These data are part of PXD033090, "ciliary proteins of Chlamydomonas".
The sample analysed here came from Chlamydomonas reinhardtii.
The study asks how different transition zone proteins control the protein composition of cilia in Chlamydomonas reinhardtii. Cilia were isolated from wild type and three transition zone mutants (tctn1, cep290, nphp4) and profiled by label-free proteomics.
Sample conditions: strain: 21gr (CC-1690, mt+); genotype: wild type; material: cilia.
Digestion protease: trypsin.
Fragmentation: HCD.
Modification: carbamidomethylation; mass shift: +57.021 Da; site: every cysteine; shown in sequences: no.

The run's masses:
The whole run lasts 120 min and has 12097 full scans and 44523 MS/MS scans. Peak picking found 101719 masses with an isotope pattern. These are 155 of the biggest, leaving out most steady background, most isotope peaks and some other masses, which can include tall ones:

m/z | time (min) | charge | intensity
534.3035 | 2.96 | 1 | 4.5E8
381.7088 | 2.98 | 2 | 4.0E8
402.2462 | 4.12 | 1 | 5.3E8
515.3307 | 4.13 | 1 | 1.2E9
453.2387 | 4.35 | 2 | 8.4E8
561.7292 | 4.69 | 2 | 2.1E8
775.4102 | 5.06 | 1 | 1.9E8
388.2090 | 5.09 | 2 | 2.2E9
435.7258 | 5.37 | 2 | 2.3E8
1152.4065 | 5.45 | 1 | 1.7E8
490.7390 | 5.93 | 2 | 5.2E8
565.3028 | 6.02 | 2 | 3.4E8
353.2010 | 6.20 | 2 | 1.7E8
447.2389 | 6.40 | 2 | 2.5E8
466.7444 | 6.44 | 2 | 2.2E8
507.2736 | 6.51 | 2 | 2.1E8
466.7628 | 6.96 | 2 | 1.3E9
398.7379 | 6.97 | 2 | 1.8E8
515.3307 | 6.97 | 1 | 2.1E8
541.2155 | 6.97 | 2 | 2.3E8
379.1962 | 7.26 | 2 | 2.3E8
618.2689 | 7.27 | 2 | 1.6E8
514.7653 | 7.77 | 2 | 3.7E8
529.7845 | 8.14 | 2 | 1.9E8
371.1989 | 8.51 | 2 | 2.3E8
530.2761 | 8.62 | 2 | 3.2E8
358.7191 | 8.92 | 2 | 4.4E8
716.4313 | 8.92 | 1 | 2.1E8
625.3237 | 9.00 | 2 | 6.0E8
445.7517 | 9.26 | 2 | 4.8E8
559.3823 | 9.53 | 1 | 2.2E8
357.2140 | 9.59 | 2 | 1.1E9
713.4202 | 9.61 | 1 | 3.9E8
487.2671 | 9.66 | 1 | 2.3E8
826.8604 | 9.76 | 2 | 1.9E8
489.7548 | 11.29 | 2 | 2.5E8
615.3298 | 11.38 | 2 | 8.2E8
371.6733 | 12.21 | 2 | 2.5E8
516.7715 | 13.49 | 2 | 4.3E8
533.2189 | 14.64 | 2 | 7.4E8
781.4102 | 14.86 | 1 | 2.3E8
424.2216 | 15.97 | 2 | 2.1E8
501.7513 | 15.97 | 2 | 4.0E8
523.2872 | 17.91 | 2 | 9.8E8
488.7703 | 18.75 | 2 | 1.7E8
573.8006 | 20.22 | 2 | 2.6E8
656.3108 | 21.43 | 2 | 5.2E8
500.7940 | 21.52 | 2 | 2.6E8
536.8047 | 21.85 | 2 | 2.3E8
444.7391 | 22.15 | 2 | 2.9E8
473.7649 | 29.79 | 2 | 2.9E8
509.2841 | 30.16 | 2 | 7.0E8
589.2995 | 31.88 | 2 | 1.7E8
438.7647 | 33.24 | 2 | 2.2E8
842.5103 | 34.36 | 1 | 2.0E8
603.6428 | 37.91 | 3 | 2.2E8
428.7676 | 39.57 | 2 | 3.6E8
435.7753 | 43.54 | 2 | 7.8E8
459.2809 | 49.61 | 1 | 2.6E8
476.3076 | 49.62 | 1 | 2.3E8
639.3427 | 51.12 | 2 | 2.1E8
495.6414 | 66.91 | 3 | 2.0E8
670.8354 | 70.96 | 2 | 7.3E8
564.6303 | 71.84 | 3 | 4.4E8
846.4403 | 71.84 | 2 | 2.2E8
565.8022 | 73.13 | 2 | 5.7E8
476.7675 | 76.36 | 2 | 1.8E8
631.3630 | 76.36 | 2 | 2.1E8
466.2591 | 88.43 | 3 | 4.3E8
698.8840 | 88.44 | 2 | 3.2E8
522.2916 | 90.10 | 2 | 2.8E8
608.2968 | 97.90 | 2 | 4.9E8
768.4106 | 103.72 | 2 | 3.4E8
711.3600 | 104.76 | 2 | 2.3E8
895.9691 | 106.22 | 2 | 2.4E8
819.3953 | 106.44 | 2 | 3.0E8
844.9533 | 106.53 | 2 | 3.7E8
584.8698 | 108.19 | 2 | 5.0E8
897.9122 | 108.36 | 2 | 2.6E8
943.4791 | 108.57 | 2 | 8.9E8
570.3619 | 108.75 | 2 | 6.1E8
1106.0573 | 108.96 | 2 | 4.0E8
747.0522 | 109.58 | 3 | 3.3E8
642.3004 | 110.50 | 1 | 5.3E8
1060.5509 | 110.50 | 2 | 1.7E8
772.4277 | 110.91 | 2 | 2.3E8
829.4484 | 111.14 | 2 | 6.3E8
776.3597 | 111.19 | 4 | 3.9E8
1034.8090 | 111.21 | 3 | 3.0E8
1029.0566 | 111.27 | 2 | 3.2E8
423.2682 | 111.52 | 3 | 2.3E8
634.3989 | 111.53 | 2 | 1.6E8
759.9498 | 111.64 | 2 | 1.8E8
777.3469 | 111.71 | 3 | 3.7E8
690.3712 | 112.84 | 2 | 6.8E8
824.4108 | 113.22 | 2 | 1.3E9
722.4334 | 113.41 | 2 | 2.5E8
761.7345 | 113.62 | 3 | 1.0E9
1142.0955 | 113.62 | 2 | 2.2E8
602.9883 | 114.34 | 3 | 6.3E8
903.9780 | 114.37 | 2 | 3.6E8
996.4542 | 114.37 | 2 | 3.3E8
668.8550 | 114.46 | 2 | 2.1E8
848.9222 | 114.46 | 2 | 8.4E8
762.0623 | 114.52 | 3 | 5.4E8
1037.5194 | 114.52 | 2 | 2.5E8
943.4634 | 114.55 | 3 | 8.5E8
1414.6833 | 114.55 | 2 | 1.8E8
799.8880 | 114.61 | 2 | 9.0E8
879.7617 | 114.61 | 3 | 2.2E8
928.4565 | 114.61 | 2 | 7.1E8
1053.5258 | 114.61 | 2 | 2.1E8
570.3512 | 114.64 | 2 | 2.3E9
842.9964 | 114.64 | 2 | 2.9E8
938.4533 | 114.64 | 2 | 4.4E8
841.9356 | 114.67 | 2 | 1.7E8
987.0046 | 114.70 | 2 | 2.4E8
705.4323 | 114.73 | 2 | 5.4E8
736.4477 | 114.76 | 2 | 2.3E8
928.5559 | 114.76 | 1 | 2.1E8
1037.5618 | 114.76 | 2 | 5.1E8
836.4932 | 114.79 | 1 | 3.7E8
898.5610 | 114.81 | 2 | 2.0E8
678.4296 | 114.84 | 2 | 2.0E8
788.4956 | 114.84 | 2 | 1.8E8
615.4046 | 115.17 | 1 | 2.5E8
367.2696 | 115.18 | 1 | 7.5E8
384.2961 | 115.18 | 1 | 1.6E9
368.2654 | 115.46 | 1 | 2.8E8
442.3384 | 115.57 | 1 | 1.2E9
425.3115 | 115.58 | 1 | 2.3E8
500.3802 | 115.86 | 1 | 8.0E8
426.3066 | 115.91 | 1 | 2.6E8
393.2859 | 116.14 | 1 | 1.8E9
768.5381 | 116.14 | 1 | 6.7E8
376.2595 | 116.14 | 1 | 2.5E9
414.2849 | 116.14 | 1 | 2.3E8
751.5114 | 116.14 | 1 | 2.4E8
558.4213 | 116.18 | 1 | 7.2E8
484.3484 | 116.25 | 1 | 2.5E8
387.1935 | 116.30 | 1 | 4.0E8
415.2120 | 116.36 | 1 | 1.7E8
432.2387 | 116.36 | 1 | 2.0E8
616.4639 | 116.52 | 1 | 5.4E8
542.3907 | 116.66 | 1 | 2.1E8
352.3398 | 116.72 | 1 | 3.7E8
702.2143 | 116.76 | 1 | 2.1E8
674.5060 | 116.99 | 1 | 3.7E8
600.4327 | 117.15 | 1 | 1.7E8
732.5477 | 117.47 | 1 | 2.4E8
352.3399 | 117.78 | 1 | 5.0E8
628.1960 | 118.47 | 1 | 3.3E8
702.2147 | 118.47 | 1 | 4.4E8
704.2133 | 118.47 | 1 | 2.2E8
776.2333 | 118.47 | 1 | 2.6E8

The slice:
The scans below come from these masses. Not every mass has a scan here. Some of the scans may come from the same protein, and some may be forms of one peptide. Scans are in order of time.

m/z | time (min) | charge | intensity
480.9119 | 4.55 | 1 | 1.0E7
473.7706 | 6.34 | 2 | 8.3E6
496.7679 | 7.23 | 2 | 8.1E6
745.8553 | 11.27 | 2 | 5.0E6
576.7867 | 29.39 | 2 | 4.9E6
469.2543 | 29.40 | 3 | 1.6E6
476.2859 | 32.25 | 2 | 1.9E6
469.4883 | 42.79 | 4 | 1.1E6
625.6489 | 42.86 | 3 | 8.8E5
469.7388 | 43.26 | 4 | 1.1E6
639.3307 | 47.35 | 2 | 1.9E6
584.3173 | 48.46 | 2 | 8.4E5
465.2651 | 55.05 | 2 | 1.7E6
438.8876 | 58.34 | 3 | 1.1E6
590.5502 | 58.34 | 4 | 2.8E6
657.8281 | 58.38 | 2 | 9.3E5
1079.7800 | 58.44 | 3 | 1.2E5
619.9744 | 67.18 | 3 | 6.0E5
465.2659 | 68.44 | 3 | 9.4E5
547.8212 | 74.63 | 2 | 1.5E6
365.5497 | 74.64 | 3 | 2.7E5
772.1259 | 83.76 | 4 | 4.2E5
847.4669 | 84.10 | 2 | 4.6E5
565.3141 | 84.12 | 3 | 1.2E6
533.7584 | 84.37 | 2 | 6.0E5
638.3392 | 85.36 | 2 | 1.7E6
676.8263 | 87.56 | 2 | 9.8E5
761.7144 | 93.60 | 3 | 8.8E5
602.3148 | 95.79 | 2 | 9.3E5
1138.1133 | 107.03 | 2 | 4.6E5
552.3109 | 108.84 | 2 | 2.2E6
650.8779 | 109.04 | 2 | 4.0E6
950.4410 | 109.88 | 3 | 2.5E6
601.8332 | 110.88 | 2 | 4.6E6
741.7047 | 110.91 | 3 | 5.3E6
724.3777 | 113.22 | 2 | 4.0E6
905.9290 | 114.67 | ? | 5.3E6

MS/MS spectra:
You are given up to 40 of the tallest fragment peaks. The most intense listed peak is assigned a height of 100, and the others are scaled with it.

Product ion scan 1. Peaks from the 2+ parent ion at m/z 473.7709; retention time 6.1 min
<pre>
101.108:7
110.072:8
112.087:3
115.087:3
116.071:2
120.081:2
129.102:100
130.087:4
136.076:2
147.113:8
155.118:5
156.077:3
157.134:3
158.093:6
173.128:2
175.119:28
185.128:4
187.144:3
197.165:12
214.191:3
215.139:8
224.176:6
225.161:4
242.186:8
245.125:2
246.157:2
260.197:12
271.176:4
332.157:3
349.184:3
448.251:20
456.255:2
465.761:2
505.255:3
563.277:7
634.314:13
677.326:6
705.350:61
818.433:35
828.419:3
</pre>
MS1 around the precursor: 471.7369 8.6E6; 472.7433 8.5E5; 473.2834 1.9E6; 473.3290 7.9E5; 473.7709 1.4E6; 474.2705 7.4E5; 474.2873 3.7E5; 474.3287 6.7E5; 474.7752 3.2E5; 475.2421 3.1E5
Sequence: KLAADVSSR
Match confidence: 99%
Source protein: Cilia- and flagella-associated protein 43 (CFAP43, A8JAF2)
Fragment annotation: 175.119 y1; 349.184 y3; 448.251 y4; 563.277 y5; 634.314 y6; 705.350 y7; 818.433 y8; 242.186 b2; 158.093 y1-NH3; 245.125 y2-NH3; 332.157 y3-NH3; 224.176 b2-H2O; 225.161 b2-NH3; 101.108 a1; 214.191 a2; 157.134 internal-LA-CO; 185.128 internal-LA; 112.087 Imm-R-NH3

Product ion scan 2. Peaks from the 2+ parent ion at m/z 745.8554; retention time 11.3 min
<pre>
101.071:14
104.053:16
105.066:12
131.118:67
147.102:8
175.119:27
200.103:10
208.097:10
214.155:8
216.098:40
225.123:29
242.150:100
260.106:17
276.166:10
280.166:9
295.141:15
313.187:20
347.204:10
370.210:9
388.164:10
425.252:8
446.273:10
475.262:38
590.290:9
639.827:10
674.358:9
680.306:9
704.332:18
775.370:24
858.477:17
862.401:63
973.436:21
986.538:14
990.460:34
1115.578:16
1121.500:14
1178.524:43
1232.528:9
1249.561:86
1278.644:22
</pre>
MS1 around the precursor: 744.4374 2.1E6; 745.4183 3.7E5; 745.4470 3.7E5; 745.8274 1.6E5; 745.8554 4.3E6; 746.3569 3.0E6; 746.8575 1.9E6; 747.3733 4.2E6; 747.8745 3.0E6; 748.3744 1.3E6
Sequence: LQAGMQSANDQATR
Match confidence: 99%
Source protein: Cilia- and flagella-associated protein 43 (CFAP43, A8JAF2)
Fragment annotation: 175.119 y1; 276.166 y2; 347.204 y3; 475.262 y4; 590.290 y5; 704.332 y6; 775.370 y7; 862.401 y8; 990.460 y9; 1121.500 y10; 1178.524 y11; 1249.561 y12; 242.150 b2; 313.187 b3; 370.210 b4; 973.436 y9-NH3; 1232.528 y12-NH3; 680.306 y13-H2O++; 225.123 b2-NH3; 214.155 a2; 200.103 internal-QA; 216.098 internal-QS; 260.106 internal-MQ; 388.164 internal-QAGM; 101.071 Imm-Q; 104.053 Imm-M

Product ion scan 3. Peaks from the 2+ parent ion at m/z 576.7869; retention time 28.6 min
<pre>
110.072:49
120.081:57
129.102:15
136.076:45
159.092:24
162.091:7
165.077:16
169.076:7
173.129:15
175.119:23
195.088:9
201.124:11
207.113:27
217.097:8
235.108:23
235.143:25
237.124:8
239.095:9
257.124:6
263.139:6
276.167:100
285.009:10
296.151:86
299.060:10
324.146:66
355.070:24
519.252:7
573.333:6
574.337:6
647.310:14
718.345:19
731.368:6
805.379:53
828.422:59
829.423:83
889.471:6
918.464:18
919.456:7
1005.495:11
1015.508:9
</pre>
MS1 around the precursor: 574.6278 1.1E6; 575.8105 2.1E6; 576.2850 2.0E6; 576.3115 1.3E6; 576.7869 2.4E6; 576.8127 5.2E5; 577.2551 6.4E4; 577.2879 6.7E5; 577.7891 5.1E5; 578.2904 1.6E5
Sequence: FSLSAQQDTR
Match confidence: 99%
Source protein: Cilia- and flagella-associated protein 43 (CFAP43, A8JAF2)
Fragment annotation: 175.119 y1; 276.167 y2; 519.252 y4; 647.310 y5; 718.345 y6; 805.379 y7; 918.464 y8; 1005.495 y9; 235.108 b2; 217.097 b2-H2O; 207.113 a2; 120.081 Imm-F

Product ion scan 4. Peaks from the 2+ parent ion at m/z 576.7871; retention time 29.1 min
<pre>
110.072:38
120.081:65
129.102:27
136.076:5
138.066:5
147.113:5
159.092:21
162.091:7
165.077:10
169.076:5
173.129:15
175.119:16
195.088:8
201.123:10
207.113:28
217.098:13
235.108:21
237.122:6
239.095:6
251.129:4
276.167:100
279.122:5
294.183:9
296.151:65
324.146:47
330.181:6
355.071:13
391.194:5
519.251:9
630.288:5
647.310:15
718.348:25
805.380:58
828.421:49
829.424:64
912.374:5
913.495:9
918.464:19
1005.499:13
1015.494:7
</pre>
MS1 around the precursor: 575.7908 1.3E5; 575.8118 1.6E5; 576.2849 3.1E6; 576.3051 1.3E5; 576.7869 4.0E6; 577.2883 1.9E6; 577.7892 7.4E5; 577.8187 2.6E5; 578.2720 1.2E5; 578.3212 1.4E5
The same precursor as scan 3. The peaks in common include that scan's y1, y2, y4, y5, y6, y7, y8 and y9.
Sequence: FSLSAQQDTR
Match confidence: 99%
Source protein: Cilia- and flagella-associated protein 43 (CFAP43, A8JAF2)
Fragment annotation: 175.119 y1; 276.167 y2; 391.194 y3; 519.251 y4; 647.310 y5; 718.348 y6; 805.380 y7; 918.464 y8; 1005.499 y9; 235.108 b2; 630.288 y5-NH3; 217.098 b2-H2O; 330.181 b3-H2O; 207.113 a2; 173.129 internal-SL-CO; 201.123 internal-SL; 120.081 Imm-F

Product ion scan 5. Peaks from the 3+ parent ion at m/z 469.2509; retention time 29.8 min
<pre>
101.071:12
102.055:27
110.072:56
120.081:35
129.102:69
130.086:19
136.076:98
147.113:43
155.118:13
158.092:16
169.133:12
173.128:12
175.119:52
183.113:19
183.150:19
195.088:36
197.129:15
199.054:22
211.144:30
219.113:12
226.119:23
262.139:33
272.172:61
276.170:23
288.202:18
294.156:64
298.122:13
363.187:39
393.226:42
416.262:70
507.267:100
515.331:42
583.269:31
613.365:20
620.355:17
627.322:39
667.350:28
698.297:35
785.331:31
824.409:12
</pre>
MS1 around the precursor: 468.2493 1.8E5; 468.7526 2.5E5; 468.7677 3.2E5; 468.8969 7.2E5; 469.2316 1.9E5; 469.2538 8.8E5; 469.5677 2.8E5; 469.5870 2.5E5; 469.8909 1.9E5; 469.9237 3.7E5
Sequence: KVAAYDNEVQLR
Match confidence: 90%
Source protein: Cilia- and flagella-associated protein 43 (CFAP43, A8JAF2)
Fragment annotation: 175.119 y1; 288.202 y2; 416.262 y3; 515.331 y4; 158.092 y1-NH3; 211.144 b2-NH3; 101.071 Imm-Q; 102.055 Imm-E; 136.076 Imm-Y
Apparently also in the isolation window: HGVVNLSDGYTDK, charge 3, m/z 468.90; its peaks: 147.113 y1; 195.088 b2; 262.139 y2; 294.156 b3; 363.187 y3; 393.226 b4; 507.267 b5; 583.269 y5; 620.355 b6; 698.297 y6; 785.331 y7

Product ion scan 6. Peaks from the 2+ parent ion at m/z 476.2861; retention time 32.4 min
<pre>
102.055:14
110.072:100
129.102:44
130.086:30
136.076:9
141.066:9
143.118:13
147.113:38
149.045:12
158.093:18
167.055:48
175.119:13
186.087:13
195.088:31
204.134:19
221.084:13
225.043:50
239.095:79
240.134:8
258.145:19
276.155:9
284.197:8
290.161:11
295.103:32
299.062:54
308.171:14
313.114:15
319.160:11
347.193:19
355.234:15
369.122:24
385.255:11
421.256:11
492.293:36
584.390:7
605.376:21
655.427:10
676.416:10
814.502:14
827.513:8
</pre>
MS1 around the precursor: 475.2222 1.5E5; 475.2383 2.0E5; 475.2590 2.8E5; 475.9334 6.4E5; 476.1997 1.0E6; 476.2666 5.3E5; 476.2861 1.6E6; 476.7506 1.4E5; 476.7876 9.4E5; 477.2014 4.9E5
Sequence: HGLLAIAEK
Match confidence: 99%
Source protein: Cilia- and flagella-associated protein 43 (CFAP43, A8JAF2)
Fragment annotation: 147.113 y1; 276.155 y2; 347.193 y3; 814.502 y8; 195.088 b2; 308.171 b3; 421.256 b4; 492.293 b5; 605.376 b6; 676.416 b7; 129.102 y1-H2O; 130.086 y1-NH3; 258.145 y2-H2O; 290.161 b3-H2O; 284.197 internal-GLL; 355.234 internal-GLLA; 102.055 Imm-E; 110.072 Imm-H

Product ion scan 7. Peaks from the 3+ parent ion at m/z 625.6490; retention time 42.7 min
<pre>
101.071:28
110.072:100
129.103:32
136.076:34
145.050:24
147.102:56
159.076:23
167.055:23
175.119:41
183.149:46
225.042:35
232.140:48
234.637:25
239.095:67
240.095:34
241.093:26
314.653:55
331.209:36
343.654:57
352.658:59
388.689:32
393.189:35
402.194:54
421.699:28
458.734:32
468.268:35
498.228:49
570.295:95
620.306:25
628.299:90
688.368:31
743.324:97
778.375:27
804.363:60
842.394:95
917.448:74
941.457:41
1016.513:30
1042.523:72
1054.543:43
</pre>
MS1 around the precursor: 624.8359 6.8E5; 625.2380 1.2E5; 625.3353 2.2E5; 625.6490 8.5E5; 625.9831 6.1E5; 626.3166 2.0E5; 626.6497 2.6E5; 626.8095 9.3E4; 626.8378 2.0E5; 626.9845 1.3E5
Sequence: QGGGPTHSVLVVDCHVGR
Match confidence: 99%
Source protein: Cilia- and flagella-associated protein 43 (CFAP43, A8JAF2)
Fragment annotation: 175.119 y1; 232.140 y2; 331.209 y3; 468.268 y4; 234.637 y4++; 628.299 y5; 314.653 y5++; 743.324 y6; 842.394 y7; 421.699 y7++; 941.457 y8; 1054.543 y9; 498.228 b6; 352.658 b8-H2O++; 804.363 b9-NH3; 402.194 b9-H2O++; 917.448 b10-NH3; 458.734 b10-H2O++; 1016.513 b11-NH3; 101.071 a1; 393.189 internal-GPTH; 110.072 Imm-H

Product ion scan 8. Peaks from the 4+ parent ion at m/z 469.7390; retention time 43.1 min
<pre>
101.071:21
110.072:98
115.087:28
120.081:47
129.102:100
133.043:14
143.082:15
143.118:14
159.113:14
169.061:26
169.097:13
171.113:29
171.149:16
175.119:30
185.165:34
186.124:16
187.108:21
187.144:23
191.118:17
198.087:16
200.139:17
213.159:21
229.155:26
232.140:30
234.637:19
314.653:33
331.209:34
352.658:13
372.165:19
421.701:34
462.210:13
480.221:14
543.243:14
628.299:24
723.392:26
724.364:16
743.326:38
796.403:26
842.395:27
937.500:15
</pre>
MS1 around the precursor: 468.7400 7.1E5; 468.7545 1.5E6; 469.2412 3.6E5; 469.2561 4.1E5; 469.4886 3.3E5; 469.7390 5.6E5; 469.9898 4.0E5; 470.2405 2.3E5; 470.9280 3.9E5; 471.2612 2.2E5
Sequence: QGGGPTHSVLVVDCHVGR isolated at M+1
Match confidence: 90%
Source protein: Cilia- and flagella-associated protein 43 (CFAP43, A8JAF2)
Fragment annotation: 175.119 y1; 232.140 y2; 331.209 y3; 234.637 y4++; 628.299 y5; 314.653 y5++; 743.326 y6; 372.165 y6++; 842.395 y7; 421.701 y7++; 169.061 b2-NH3; 480.221 b6-H2O; 352.658 b8-H2O++; 101.071 a1; 159.113 internal-SV-CO; 169.097 internal-SV-H2O; 185.165 internal-VL-CO; 187.108 internal-SV; 213.159 internal-VL; 110.072 Imm-H; 133.043 Imm-C(cam)

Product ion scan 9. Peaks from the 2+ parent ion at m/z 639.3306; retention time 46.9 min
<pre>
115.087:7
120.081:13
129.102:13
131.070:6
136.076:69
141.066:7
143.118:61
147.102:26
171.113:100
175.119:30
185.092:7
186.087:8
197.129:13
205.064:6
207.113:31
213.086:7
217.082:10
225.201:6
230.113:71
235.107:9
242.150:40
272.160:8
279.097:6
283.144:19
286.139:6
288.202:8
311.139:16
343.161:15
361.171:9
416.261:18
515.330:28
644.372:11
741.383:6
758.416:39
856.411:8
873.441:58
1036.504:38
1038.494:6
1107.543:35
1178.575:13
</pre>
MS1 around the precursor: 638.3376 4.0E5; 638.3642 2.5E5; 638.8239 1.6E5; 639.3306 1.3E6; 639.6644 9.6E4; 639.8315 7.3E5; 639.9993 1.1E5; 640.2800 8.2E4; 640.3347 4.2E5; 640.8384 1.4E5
Against scan 5, this peptide measures about 128.08 Da lighter. The peaks in common include that scan's y1, y2, y3 and y4.
Sequence: VAAYDNEVQLR
Match confidence: 99%
Source protein: Cilia- and flagella-associated protein 43 (CFAP43, A8JAF2)
Fragment annotation: 175.119 y1; 288.202 y2; 416.261 y3; 515.330 y4; 644.372 y5; 758.416 y6; 873.441 y7; 1036.504 y8; 1107.543 y9; 1178.575 y10; 171.113 b2; 242.150 b3; 741.383 y6-NH3; 856.411 y7-NH3; 143.118 a2; 207.113 internal-AY-CO; 235.107 internal-AY; 279.097 internal-YD; 343.161 internal-NEV; 136.076 Imm-Y

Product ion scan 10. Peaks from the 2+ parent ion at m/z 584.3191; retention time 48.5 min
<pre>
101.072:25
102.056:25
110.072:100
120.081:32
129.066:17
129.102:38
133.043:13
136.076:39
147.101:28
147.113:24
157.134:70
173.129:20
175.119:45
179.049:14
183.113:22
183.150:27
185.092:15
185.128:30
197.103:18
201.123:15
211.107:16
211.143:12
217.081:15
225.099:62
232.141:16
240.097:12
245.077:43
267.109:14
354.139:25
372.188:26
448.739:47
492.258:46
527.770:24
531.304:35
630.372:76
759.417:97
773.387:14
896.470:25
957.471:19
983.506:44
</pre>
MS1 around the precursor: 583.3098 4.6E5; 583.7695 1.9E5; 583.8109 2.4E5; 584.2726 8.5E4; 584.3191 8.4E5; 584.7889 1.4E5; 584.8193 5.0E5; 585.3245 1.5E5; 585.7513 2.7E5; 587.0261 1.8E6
Sequence: ALSHEVWLGR
Match confidence: 99%
Source protein: Cilia- and flagella-associated protein 43 (CFAP43, A8JAF2)
Fragment annotation: 175.119 y1; 232.141 y2; 531.304 y4; 630.372 y5; 759.417 y6; 896.470 y7; 448.739 y7++; 983.506 y8; 492.258 y8++; 185.128 b2; 157.134 a2; 173.129 internal-LS-CO; 183.113 internal-LS-H2O; 197.103 internal-SH-CO; 201.123 internal-LS; 225.099 internal-SH; 267.109 internal-HE; 354.139 internal-SHE; 102.056 Imm-E; 110.072 Imm-H

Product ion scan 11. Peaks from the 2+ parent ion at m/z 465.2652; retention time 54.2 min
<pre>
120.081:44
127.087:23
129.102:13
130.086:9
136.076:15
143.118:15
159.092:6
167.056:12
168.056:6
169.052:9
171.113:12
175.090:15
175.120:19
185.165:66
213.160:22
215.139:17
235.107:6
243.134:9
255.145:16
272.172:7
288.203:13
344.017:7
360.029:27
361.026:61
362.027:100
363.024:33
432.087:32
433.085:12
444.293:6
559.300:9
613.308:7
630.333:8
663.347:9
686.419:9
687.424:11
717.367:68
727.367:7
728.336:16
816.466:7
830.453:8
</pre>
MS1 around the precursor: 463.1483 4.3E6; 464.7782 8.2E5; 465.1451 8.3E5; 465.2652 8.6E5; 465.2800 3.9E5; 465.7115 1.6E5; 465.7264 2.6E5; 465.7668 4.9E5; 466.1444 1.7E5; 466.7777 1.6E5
Sequence: VLSATWPR
Match confidence: 99%
Source protein: Cilia- and flagella-associated protein 43 (CFAP43, A8JAF2)
Fragment annotation: 175.120 y1; 272.172 y2; 559.300 y4; 630.333 y5; 717.367 y6; 830.453 y7; 213.160 b2; 255.145 y2-NH3; 613.308 y5-NH3; 185.165 a2; 159.092 Imm-W

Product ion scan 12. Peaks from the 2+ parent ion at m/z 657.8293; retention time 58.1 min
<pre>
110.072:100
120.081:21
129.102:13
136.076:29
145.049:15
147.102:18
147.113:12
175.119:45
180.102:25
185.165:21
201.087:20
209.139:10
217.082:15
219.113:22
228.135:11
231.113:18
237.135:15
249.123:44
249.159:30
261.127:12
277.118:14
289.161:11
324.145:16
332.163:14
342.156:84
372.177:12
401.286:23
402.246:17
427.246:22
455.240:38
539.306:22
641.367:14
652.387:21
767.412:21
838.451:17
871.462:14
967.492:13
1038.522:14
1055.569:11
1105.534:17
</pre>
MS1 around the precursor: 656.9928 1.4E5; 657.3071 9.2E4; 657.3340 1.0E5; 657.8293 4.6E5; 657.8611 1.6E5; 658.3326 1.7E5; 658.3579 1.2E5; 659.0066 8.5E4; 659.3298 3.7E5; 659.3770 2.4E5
Sequence: EFAEADIHLNR
Match confidence: 99%
Source protein: Cilia- and flagella-associated protein 43 (CFAP43, A8JAF2)
Fragment annotation: 175.119 y1; 289.161 y2; 402.246 y3; 539.306 y4; 652.387 y5; 767.412 y6; 838.451 y7; 967.492 y8; 1038.522 y9; 277.118 b2; 249.123 a2; 110.072 Imm-H; 120.081 Imm-F

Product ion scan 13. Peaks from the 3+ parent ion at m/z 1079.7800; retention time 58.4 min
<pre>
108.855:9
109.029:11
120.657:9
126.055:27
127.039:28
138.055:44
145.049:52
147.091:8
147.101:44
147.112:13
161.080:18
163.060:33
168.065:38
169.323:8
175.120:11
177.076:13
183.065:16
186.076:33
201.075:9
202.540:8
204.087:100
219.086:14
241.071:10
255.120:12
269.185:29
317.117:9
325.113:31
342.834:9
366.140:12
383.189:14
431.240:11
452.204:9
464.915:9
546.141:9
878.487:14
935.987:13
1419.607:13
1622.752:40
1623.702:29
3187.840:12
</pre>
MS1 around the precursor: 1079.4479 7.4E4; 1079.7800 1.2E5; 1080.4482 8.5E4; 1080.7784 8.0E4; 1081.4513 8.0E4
Sequence: no confident match

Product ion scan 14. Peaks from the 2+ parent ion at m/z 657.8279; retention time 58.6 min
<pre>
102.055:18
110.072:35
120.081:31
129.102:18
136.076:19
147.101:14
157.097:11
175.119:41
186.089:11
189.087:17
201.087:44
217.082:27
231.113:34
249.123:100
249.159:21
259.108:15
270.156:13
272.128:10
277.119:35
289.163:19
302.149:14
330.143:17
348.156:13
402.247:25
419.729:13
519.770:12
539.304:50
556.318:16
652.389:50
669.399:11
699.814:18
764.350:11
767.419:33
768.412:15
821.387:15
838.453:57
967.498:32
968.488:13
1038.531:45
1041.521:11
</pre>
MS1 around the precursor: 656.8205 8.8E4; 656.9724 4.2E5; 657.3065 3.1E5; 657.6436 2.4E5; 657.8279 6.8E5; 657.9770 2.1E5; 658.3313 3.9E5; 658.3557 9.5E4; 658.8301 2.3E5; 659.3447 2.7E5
The same precursor as scan 12. Recurring here: scan 12's y2, y3, y4, y5, y6, y7, y8 and y9.
Sequence: EFAEADIHLNR
Match confidence: 99%
Source protein: Cilia- and flagella-associated protein 43 (CFAP43, A8JAF2)
Fragment annotation: 175.119 y1; 289.163 y2; 402.247 y3; 539.304 y4; 652.389 y5; 767.419 y6; 838.453 y7; 419.729 y7++; 967.498 y8; 1038.531 y9; 519.770 y9++; 277.119 b2; 348.156 b3; 259.108 b2-H2O; 330.143 b3-H2O; 102.055 a1; 249.123 a2; 201.087 internal-AE; 110.072 Imm-H; 120.081 Imm-F

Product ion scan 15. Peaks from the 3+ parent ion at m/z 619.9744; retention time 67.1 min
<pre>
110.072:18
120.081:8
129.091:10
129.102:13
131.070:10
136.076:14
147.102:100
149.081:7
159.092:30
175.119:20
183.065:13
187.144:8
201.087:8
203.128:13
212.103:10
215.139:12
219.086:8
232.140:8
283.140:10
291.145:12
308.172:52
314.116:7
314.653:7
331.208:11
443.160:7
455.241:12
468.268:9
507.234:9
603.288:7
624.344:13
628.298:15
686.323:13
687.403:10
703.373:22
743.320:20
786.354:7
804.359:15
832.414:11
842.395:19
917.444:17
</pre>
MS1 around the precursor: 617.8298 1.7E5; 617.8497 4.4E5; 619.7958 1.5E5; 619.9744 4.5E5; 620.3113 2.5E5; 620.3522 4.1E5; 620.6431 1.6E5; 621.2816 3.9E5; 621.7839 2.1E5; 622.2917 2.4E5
Compared with scan 7, this peptide measures about 17.02 Da lighter. Shared peaks include scan 7's y1, y2, y3, y4, y5, y5++, y6 and y7.
Sequence: (-17.03)-QGGGPTHSVLVVDCHVGR
Match confidence: 99%
Source protein: Cilia- and flagella-associated protein 43 (CFAP43, A8JAF2)
Fragment annotation: 175.119 y1; 232.140 y2; 331.208 y3; 468.268 y4; 628.298 y5; 314.653 y5++; 743.320 y6; 842.395 y7; 804.359 b9; 917.444 b10; 786.354 b9-H2O; 212.103 internal-GGP; 110.072 Imm-H

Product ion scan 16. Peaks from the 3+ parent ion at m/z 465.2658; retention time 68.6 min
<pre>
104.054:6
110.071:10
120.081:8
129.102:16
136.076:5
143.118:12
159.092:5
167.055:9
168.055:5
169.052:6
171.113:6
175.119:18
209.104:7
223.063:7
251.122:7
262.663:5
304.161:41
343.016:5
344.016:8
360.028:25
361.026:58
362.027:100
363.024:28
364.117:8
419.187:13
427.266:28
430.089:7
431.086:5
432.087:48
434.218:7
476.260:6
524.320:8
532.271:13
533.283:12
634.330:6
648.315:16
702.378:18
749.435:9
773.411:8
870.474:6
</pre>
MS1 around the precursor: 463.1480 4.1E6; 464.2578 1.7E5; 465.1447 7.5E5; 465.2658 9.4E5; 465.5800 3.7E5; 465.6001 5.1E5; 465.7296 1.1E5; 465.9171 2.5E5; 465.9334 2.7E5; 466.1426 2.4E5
Sequence: KLGAGPPAGLLDER
Match confidence: 99%
Source protein: Cilia- and flagella-associated protein 43 (CFAP43, A8JAF2)
Fragment annotation: 175.119 y1; 304.161 y2; 419.187 y3; 532.271 y4; 702.378 y6; 773.411 y7; 870.474 y8; 427.266 b5; 524.320 b6; 262.663 b6++; 749.435 b9

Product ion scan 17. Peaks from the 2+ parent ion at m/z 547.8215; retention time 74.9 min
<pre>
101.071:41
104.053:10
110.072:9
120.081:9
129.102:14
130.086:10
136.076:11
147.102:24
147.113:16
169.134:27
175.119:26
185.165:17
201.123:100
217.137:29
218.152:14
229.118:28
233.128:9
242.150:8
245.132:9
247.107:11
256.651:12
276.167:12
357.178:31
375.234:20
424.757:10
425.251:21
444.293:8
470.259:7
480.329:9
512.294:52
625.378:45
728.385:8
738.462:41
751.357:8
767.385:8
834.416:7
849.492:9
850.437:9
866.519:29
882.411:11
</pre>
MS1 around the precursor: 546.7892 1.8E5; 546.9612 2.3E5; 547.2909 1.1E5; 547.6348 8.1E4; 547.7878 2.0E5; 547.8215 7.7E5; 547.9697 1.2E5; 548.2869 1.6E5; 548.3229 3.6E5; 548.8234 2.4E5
Sequence: DLQLLHVTR
Match confidence: 99%
Source protein: Cilia- and flagella-associated protein 43 (CFAP43, A8JAF2)
Fragment annotation: 175.119 y1; 276.167 y2; 375.234 y3; 512.294 y4; 256.651 y4++; 625.378 y5; 738.462 y6; 866.519 y7; 229.118 b2; 357.178 b3; 470.259 b4; 849.492 y7-NH3; 424.757 y7-H2O++; 425.251 y7-NH3++; 201.123 a2; 242.150 internal-LQ; 101.071 Imm-Q; 110.072 Imm-H

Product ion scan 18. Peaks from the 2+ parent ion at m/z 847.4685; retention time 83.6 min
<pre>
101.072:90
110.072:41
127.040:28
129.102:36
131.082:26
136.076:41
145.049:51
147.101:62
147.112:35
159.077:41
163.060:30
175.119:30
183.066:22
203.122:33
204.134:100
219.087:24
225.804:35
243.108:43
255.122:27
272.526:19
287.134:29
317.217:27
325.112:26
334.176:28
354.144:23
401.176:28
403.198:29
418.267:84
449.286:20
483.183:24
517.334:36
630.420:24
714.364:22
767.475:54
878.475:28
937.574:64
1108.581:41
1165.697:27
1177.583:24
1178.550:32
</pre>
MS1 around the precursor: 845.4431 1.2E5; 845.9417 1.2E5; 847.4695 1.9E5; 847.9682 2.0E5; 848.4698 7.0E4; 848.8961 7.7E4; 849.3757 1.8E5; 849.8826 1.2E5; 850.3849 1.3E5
Sequence: SAQNQEVAVHLVTLGK
Match confidence: 99%
Source protein: Cilia- and flagella-associated protein 43 (CFAP43, A8JAF2)
Fragment annotation: 147.112 y1; 204.134 y2; 317.217 y3; 418.267 y4; 517.334 y5; 630.420 y6; 767.475 y7; 937.574 y9; 1165.697 y11; 159.077 b2; 287.134 b3; 401.176 b4; 1177.583 b11; 129.102 y1-H2O; 131.082 a2; 243.108 internal-QN; 449.286 internal-VHLV; 101.072 Imm-Q; 110.072 Imm-H

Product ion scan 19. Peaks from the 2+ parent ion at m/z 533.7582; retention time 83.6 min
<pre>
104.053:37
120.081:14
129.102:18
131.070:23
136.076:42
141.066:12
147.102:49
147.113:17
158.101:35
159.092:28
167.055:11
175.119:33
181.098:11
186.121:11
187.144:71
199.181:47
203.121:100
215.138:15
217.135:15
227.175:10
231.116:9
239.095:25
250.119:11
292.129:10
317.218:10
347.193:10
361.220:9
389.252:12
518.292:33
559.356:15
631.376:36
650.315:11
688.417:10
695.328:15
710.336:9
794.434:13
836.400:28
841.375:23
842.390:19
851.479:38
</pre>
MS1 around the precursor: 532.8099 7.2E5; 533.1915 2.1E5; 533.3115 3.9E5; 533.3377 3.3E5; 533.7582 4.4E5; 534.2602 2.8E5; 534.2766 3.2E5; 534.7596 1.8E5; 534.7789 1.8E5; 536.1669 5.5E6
Sequence: MVWDSMAVK
Match confidence: 99%
Source protein: Cilia- and flagella-associated protein 43 (CFAP43, A8JAF2)
Fragment annotation: 147.113 y1; 317.218 y3; 650.315 y6; 836.400 y7; 231.116 b2; 129.102 y1-H2O; 203.121 a2; 104.053 Imm-M; 159.092 Imm-W

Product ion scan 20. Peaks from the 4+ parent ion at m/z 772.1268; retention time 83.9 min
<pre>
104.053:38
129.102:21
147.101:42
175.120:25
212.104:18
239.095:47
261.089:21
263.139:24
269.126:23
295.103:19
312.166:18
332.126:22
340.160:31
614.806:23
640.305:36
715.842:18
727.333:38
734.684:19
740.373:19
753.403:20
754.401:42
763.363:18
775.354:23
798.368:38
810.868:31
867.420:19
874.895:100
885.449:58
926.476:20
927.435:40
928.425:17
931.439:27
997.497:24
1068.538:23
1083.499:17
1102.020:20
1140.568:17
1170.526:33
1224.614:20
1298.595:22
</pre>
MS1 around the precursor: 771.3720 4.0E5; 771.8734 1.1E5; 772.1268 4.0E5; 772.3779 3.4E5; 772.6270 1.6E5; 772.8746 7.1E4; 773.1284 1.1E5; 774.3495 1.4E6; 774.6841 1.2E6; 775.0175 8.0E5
Sequence: KPEQLASMPGGGAIGAAGGHQSGVEASSGSFSR
Match confidence: 90%
Source protein: Cilia- and flagella-associated protein 43 (CFAP43, A8JAF2)
Fragment annotation: 175.120 y1; 640.305 y6; 727.333 y7; 798.368 y8; 927.435 y9; 1083.499 y11; 1170.526 y12; 1298.595 y13; 775.354 y16++; 810.868 y17++; 874.895 y19++; 931.439 y20++; 754.401 b7; 885.449 b8; 1224.614 b13; 763.363 b25+++; 212.104 internal-PGG; 340.160 internal-PGGGA; 104.053 Imm-M

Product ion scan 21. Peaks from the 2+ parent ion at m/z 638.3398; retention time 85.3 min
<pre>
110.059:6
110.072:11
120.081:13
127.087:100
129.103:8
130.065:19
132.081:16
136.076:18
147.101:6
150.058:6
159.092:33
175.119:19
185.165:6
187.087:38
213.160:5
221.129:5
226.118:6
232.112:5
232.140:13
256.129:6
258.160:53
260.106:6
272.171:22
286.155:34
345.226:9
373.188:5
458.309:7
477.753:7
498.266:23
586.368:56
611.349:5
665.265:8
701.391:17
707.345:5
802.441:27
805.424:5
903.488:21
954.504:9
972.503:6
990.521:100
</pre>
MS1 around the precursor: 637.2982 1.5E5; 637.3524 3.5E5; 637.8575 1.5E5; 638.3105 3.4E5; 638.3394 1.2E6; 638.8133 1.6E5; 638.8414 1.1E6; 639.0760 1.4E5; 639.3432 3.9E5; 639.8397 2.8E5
Sequence: VWSTTDGALLGR
Match confidence: 99%
Source protein: Cilia- and flagella-associated protein 43 (CFAP43, A8JAF2)
Fragment annotation: 175.119 y1; 232.140 y2; 345.226 y3; 458.309 y4; 586.368 y6; 701.391 y7; 802.441 y8; 903.488 y9; 990.521 y10; 286.155 b2; 373.188 b3; 972.503 y10-H2O; 258.160 a2; 159.092 Imm-W

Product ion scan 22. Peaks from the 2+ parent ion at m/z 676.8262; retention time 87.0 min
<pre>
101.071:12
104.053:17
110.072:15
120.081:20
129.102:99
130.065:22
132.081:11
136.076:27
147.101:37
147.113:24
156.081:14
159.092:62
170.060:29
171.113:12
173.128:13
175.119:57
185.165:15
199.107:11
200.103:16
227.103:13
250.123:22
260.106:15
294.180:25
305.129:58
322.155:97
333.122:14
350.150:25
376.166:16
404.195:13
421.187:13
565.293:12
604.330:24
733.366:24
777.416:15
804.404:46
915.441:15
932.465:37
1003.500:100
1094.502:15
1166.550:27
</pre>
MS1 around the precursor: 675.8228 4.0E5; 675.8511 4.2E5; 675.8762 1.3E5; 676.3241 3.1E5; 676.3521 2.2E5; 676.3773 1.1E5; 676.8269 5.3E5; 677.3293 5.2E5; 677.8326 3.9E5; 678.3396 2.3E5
Sequence: WYAQAELMNAR
Match confidence: 99%
Source protein: Chlorophyll a-b binding protein, chloroplastic (LhcI-1, Q75VZ0)
Fragment annotation: 175.119 y1; 604.330 y5; 733.366 y6; 804.404 y7; 932.465 y8; 1003.500 y9; 350.150 b2; 421.187 b3; 915.441 y8-NH3; 322.155 a2; 200.103 internal-AQ; 101.071 Imm-Q; 104.053 Imm-M; 136.076 Imm-Y; 159.092 Imm-W

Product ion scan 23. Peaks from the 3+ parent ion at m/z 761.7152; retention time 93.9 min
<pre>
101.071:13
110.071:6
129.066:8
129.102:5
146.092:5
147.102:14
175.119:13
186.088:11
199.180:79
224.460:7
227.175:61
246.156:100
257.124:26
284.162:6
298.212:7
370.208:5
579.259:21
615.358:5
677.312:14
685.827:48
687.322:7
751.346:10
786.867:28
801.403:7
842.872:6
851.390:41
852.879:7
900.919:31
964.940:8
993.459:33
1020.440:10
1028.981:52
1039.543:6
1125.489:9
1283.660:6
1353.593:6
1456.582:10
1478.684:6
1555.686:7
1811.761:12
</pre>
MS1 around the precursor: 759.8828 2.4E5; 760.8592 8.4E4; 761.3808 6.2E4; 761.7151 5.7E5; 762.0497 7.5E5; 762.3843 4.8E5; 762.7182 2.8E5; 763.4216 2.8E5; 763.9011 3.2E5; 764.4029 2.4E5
Sequence: LLAGQVEAMPPRPASADMSDAR
Match confidence: 99%
Source protein: Cilia- and flagella-associated protein 43 (CFAP43, A8JAF2)
Fragment annotation: 175.119 y1; 246.156 y2; 579.259 y5; 1020.440 y10; 685.827 y13++; 751.346 y14++; 786.867 y15++; 851.390 y16++; 900.919 y17++; 993.459 y19++; 1028.981 y20++; 227.175 b2; 298.212 b3; 677.312 y13-NH3++; 1555.686 y15-NH3; 842.872 y16-NH3++; 199.180 a2; 129.066 internal-AG; 186.088 internal-GQ; 257.124 internal-AGQ; 370.208 internal-LAGQ; 101.071 Imm-Q

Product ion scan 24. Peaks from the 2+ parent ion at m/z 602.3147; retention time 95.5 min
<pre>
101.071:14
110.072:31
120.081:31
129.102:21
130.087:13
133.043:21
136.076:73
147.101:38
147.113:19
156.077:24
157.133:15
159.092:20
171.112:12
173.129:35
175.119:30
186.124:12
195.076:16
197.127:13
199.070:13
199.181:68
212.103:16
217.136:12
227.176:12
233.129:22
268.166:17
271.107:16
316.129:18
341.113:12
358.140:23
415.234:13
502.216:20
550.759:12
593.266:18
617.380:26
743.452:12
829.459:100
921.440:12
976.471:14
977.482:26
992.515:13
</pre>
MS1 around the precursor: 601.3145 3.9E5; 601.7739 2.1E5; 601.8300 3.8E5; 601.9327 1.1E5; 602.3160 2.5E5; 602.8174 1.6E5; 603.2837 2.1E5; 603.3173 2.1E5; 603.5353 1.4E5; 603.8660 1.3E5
Sequence: NPYPDMVLVR
Match confidence: 75%
Source protein: a variant or close relative of Cilia- and flagella-associated protein 43 (CFAP43, A8JAF2), if the peptide is right
Fragment annotation: 175.119 y1; 617.380 y5; 829.459 y7; 415.234 y7++; 992.515 y8; 212.103 b2; 195.076 b2-NH3; 358.140 b3-NH3; 136.076 Imm-Y

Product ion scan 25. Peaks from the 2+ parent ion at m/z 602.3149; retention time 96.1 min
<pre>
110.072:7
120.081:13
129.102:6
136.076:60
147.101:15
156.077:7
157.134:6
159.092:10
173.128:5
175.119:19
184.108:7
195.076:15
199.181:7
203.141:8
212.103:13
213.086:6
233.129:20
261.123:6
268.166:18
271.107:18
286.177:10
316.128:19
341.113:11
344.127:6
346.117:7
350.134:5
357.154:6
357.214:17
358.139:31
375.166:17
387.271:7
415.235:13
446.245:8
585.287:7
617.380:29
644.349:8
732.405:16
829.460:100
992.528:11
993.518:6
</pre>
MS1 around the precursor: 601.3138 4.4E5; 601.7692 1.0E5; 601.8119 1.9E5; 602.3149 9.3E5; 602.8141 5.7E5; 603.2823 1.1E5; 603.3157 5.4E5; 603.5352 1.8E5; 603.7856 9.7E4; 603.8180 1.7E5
Sequence: NPYPDMVLVR
Match confidence: 99%
Source protein: a variant or close relative of Cilia- and flagella-associated protein 43 (CFAP43, A8JAF2)
Fragment annotation: 175.119 y1; 387.271 y3; 617.380 y5; 732.405 y6; 829.460 y7; 415.235 y7++; 992.528 y8; 212.103 b2; 375.166 b3; 195.076 b2-NH3; 357.154 b3-H2O; 358.139 b3-NH3; 184.108 a2; 213.086 internal-PD; 233.129 internal-PY-CO; 261.123 internal-PY; 344.127 internal-PDM; 136.076 Imm-Y

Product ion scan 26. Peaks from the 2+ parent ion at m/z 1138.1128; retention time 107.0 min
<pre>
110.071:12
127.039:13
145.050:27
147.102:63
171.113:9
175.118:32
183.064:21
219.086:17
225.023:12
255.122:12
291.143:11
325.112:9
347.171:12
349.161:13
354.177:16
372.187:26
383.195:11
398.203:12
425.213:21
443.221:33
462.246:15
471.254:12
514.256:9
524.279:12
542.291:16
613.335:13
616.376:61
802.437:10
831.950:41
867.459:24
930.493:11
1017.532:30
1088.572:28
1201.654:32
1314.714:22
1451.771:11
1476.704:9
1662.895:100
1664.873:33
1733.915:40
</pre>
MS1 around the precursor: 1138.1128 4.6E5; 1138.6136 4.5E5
Sequence: ASGGVAVAPGGHLLASGAADGTVALR
Match confidence: 99%
Source protein: Cilia- and flagella-associated protein 43 (CFAP43, A8JAF2)
Fragment annotation: 175.118 y1; 616.376 y6; 802.437 y8; 930.493 y10; 1017.532 y11; 1088.572 y12; 1201.654 y13; 1314.714 y14; 1451.771 y15; 1662.895 y18; 831.950 y18++; 1733.915 y19; 867.459 y19++; 372.187 b5; 443.221 b6; 542.291 b7; 613.335 b8; 354.177 b5-H2O; 425.213 b6-H2O; 524.279 b7-H2O; 171.113 internal-VA; 349.161 internal-PGGH; 462.246 internal-PGGHL; 110.071 Imm-H

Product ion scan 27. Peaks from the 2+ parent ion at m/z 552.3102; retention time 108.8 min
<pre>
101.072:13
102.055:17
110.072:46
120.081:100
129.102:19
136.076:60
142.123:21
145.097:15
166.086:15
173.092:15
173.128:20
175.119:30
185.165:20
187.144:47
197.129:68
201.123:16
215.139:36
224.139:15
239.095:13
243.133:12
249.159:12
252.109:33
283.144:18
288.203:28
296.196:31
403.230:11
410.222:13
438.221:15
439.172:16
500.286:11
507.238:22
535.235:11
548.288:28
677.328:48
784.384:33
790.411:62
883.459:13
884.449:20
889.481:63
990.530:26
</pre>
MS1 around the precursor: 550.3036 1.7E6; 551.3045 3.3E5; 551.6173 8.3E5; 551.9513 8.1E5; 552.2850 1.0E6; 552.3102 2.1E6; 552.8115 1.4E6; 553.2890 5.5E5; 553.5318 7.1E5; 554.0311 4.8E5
Sequence: ITVLEMELR
Match confidence: 99%
Source protein: Cilia- and flagella-associated protein 43 (CFAP43, A8JAF2)
Fragment annotation: 175.119 y1; 288.203 y2; 548.288 y4; 677.328 y5; 790.411 y6; 889.481 y7; 990.530 y8; 215.139 b2; 197.129 b2-H2O; 296.196 b3-H2O; 187.144 a2; 173.128 internal-TV-CO; 201.123 internal-TV; 243.133 internal-LE; 102.055 Imm-E

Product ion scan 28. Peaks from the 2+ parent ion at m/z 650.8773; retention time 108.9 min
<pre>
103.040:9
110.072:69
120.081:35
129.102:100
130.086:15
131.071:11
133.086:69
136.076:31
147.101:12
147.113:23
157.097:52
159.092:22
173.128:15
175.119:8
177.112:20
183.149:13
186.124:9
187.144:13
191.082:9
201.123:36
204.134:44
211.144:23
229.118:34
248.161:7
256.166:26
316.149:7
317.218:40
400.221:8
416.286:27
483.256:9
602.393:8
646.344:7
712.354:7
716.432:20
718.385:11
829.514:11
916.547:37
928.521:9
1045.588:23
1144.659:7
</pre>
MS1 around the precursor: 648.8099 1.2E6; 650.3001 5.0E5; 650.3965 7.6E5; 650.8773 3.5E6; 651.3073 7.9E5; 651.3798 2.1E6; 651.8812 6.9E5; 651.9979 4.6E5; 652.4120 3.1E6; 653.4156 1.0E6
Sequence: GVVESLNSVVLGK
Match confidence: 99%
Source protein: Cilia- and flagella-associated protein 43 (CFAP43, A8JAF2)
Fragment annotation: 147.113 y1; 204.134 y2; 317.218 y3; 416.286 y4; 602.393 y6; 716.432 y7; 829.514 y8; 916.547 y9; 1045.588 y10; 1144.659 y11; 157.097 b2; 256.166 b3; 130.086 y1-NH3; 186.124 y2-H2O; 129.102 a2; 173.128 internal-SL-CO; 201.123 internal-SL; 229.118 internal-VE; 316.149 internal-VES; 400.221 internal-NSVV

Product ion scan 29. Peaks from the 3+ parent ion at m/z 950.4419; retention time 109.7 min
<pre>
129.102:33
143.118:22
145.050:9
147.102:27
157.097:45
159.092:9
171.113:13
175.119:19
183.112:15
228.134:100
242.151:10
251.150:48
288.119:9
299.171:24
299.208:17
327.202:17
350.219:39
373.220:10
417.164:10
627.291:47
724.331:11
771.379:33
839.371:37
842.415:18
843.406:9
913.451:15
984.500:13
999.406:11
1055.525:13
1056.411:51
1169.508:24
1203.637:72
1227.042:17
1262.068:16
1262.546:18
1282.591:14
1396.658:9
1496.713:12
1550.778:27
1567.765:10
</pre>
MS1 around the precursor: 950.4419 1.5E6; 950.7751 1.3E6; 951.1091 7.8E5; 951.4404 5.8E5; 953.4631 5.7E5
Sequence: GVAVASAECGGADHATLLLGCPDGTMYR
Match confidence: 90%
Source protein: Cilia- and flagella-associated protein 43 (CFAP43, A8JAF2)
Fragment annotation: 175.119 y1; 627.291 y5; 839.371 y7; 999.406 y8; 1169.508 y10; 1282.591 y11; 1496.713 y13; 1567.765 y14; 1262.068 y24++; 1396.658 y27++; 157.097 b2; 228.134 b3; 327.202 b4; 129.102 a2; 299.208 a4; 143.118 internal-VA-CO; 171.113 internal-VA; 242.151 internal-AVA; 288.119 internal-SAE

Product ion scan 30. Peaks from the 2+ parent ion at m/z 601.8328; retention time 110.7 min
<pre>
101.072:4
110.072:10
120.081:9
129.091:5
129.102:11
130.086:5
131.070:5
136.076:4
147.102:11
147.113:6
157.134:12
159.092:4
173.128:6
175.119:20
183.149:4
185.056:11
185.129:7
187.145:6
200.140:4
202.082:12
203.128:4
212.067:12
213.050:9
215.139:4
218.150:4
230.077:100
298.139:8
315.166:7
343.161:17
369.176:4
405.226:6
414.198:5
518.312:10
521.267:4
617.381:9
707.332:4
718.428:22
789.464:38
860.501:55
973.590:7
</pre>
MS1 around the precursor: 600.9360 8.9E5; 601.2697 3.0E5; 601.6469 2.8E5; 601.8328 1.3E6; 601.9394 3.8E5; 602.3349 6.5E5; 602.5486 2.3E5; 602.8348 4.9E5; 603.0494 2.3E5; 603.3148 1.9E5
Sequence: DNIAATVLMVR
Match confidence: 99%
Source protein: Cilia- and flagella-associated protein 43 (CFAP43, A8JAF2)
Fragment annotation: 175.119 y1; 405.226 y3; 518.312 y4; 617.381 y5; 718.428 y6; 789.464 y7; 860.501 y8; 973.590 y9; 230.077 b2; 343.161 b3; 414.198 b4; 212.067 b2-H2O; 213.050 b2-NH3; 202.082 a2; 315.166 a3; 157.134 internal-IA-CO; 185.129 internal-IA

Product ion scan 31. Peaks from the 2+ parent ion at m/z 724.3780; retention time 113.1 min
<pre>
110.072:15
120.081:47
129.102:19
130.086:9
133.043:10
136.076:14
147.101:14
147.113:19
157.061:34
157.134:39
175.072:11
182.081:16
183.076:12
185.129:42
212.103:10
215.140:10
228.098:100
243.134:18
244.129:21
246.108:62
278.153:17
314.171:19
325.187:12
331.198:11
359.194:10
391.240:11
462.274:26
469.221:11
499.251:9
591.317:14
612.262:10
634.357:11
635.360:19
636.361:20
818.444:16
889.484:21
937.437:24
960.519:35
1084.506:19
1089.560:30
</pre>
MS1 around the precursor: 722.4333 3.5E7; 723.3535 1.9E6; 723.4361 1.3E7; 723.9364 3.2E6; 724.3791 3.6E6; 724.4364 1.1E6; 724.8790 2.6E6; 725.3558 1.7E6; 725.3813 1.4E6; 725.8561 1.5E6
Sequence: SSALEAANLEALMK
Match confidence: 99%
Source protein: Cilia- and flagella-associated protein 43 (CFAP43, A8JAF2)
Fragment annotation: 147.113 y1; 278.153 y2; 391.240 y3; 462.274 y4; 591.317 y5; 818.444 y7; 889.484 y8; 960.519 y9; 1089.560 y10; 175.072 b2; 246.108 b3; 359.194 b4; 129.102 y1-H2O; 130.086 y1-NH3; 157.061 b2-H2O; 228.098 b3-H2O; 331.198 a4; 157.134 internal-AL-CO; 185.129 internal-AL; 215.140 internal-LE-CO; 243.134 internal-LE; 314.171 internal-ALE

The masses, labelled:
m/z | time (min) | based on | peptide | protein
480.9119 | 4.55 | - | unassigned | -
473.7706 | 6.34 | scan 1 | KLAADVSSR | CFAP43
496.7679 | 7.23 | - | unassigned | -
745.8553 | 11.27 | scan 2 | LQAGMQSANDQATR | CFAP43
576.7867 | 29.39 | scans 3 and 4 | FSLSAQQDTR | CFAP43
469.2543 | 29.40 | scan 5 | KVAAYDNEVQLR | CFAP43
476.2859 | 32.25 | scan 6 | HGLLAIAEK | CFAP43
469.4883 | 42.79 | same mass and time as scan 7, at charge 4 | QGGGPTHSVLVVDCHVGR | CFAP43
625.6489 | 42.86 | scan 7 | QGGGPTHSVLVVDCHVGR | CFAP43
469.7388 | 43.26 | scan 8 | QGGGPTHSVLVVDCHVGR isolated at M+1 | CFAP43
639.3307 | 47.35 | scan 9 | VAAYDNEVQLR | CFAP43
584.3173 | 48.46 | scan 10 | ALSHEVWLGR | CFAP43
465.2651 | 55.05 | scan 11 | VLSATWPR | CFAP43
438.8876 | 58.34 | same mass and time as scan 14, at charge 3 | EFAEADIHLNR | CFAP43
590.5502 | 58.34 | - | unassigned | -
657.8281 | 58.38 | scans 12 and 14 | EFAEADIHLNR | CFAP43
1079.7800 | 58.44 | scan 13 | unassigned | -
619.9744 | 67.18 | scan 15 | (-17.03)-QGGGPTHSVLVVDCHVGR | CFAP43
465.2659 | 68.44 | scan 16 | KLGAGPPAGLLDER | CFAP43
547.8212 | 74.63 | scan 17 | DLQLLHVTR | CFAP43
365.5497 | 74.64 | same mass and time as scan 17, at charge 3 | DLQLLHVTR | CFAP43
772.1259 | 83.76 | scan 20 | KPEQLASMPGGGAIGAAGGHQSGVEASSGSFSR | CFAP43
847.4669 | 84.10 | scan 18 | SAQNQEVAVHLVTLGK | CFAP43
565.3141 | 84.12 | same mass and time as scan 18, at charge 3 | SAQNQEVAVHLVTLGK | CFAP43
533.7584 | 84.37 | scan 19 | MVWDSMAVK | CFAP43
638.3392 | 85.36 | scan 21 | VWSTTDGALLGR | CFAP43
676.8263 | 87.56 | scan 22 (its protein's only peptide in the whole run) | WYAQAELMNAR | LhcI-1 (rests on one peptide)
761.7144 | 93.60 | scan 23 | LLAGQVEAMPPRPASADMSDAR | CFAP43
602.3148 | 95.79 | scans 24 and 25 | NPYPDMVLVR | a variant or close relative of CFAP43
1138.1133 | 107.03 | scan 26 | ASGGVAVAPGGHLLASGAADGTVALR | CFAP43
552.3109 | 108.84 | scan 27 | ITVLEMELR | CFAP43
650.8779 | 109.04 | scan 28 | GVVESLNSVVLGK | CFAP43
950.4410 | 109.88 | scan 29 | GVAVASAECGGADHATLLLGCPDGTMYR | CFAP43
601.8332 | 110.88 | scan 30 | DNIAATVLMVR | CFAP43
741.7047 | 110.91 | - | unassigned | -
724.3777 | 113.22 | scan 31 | SSALEAANLEALMK | CFAP43
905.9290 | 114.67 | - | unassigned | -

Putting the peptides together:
- Scans 1, 2, 3, 4, 5, 6, 7, 8, 9, 10, 11, 12, 14, 15, 16, 17, 18, 19, 20, 21, 23, 25, 26, 27, 28, 29, 30 and 31: 24 peptides of Cilia- and flagella-associated protein 43 (CFAP43, A8JAF2) or of its close relatives. Scan 24 may belong here too.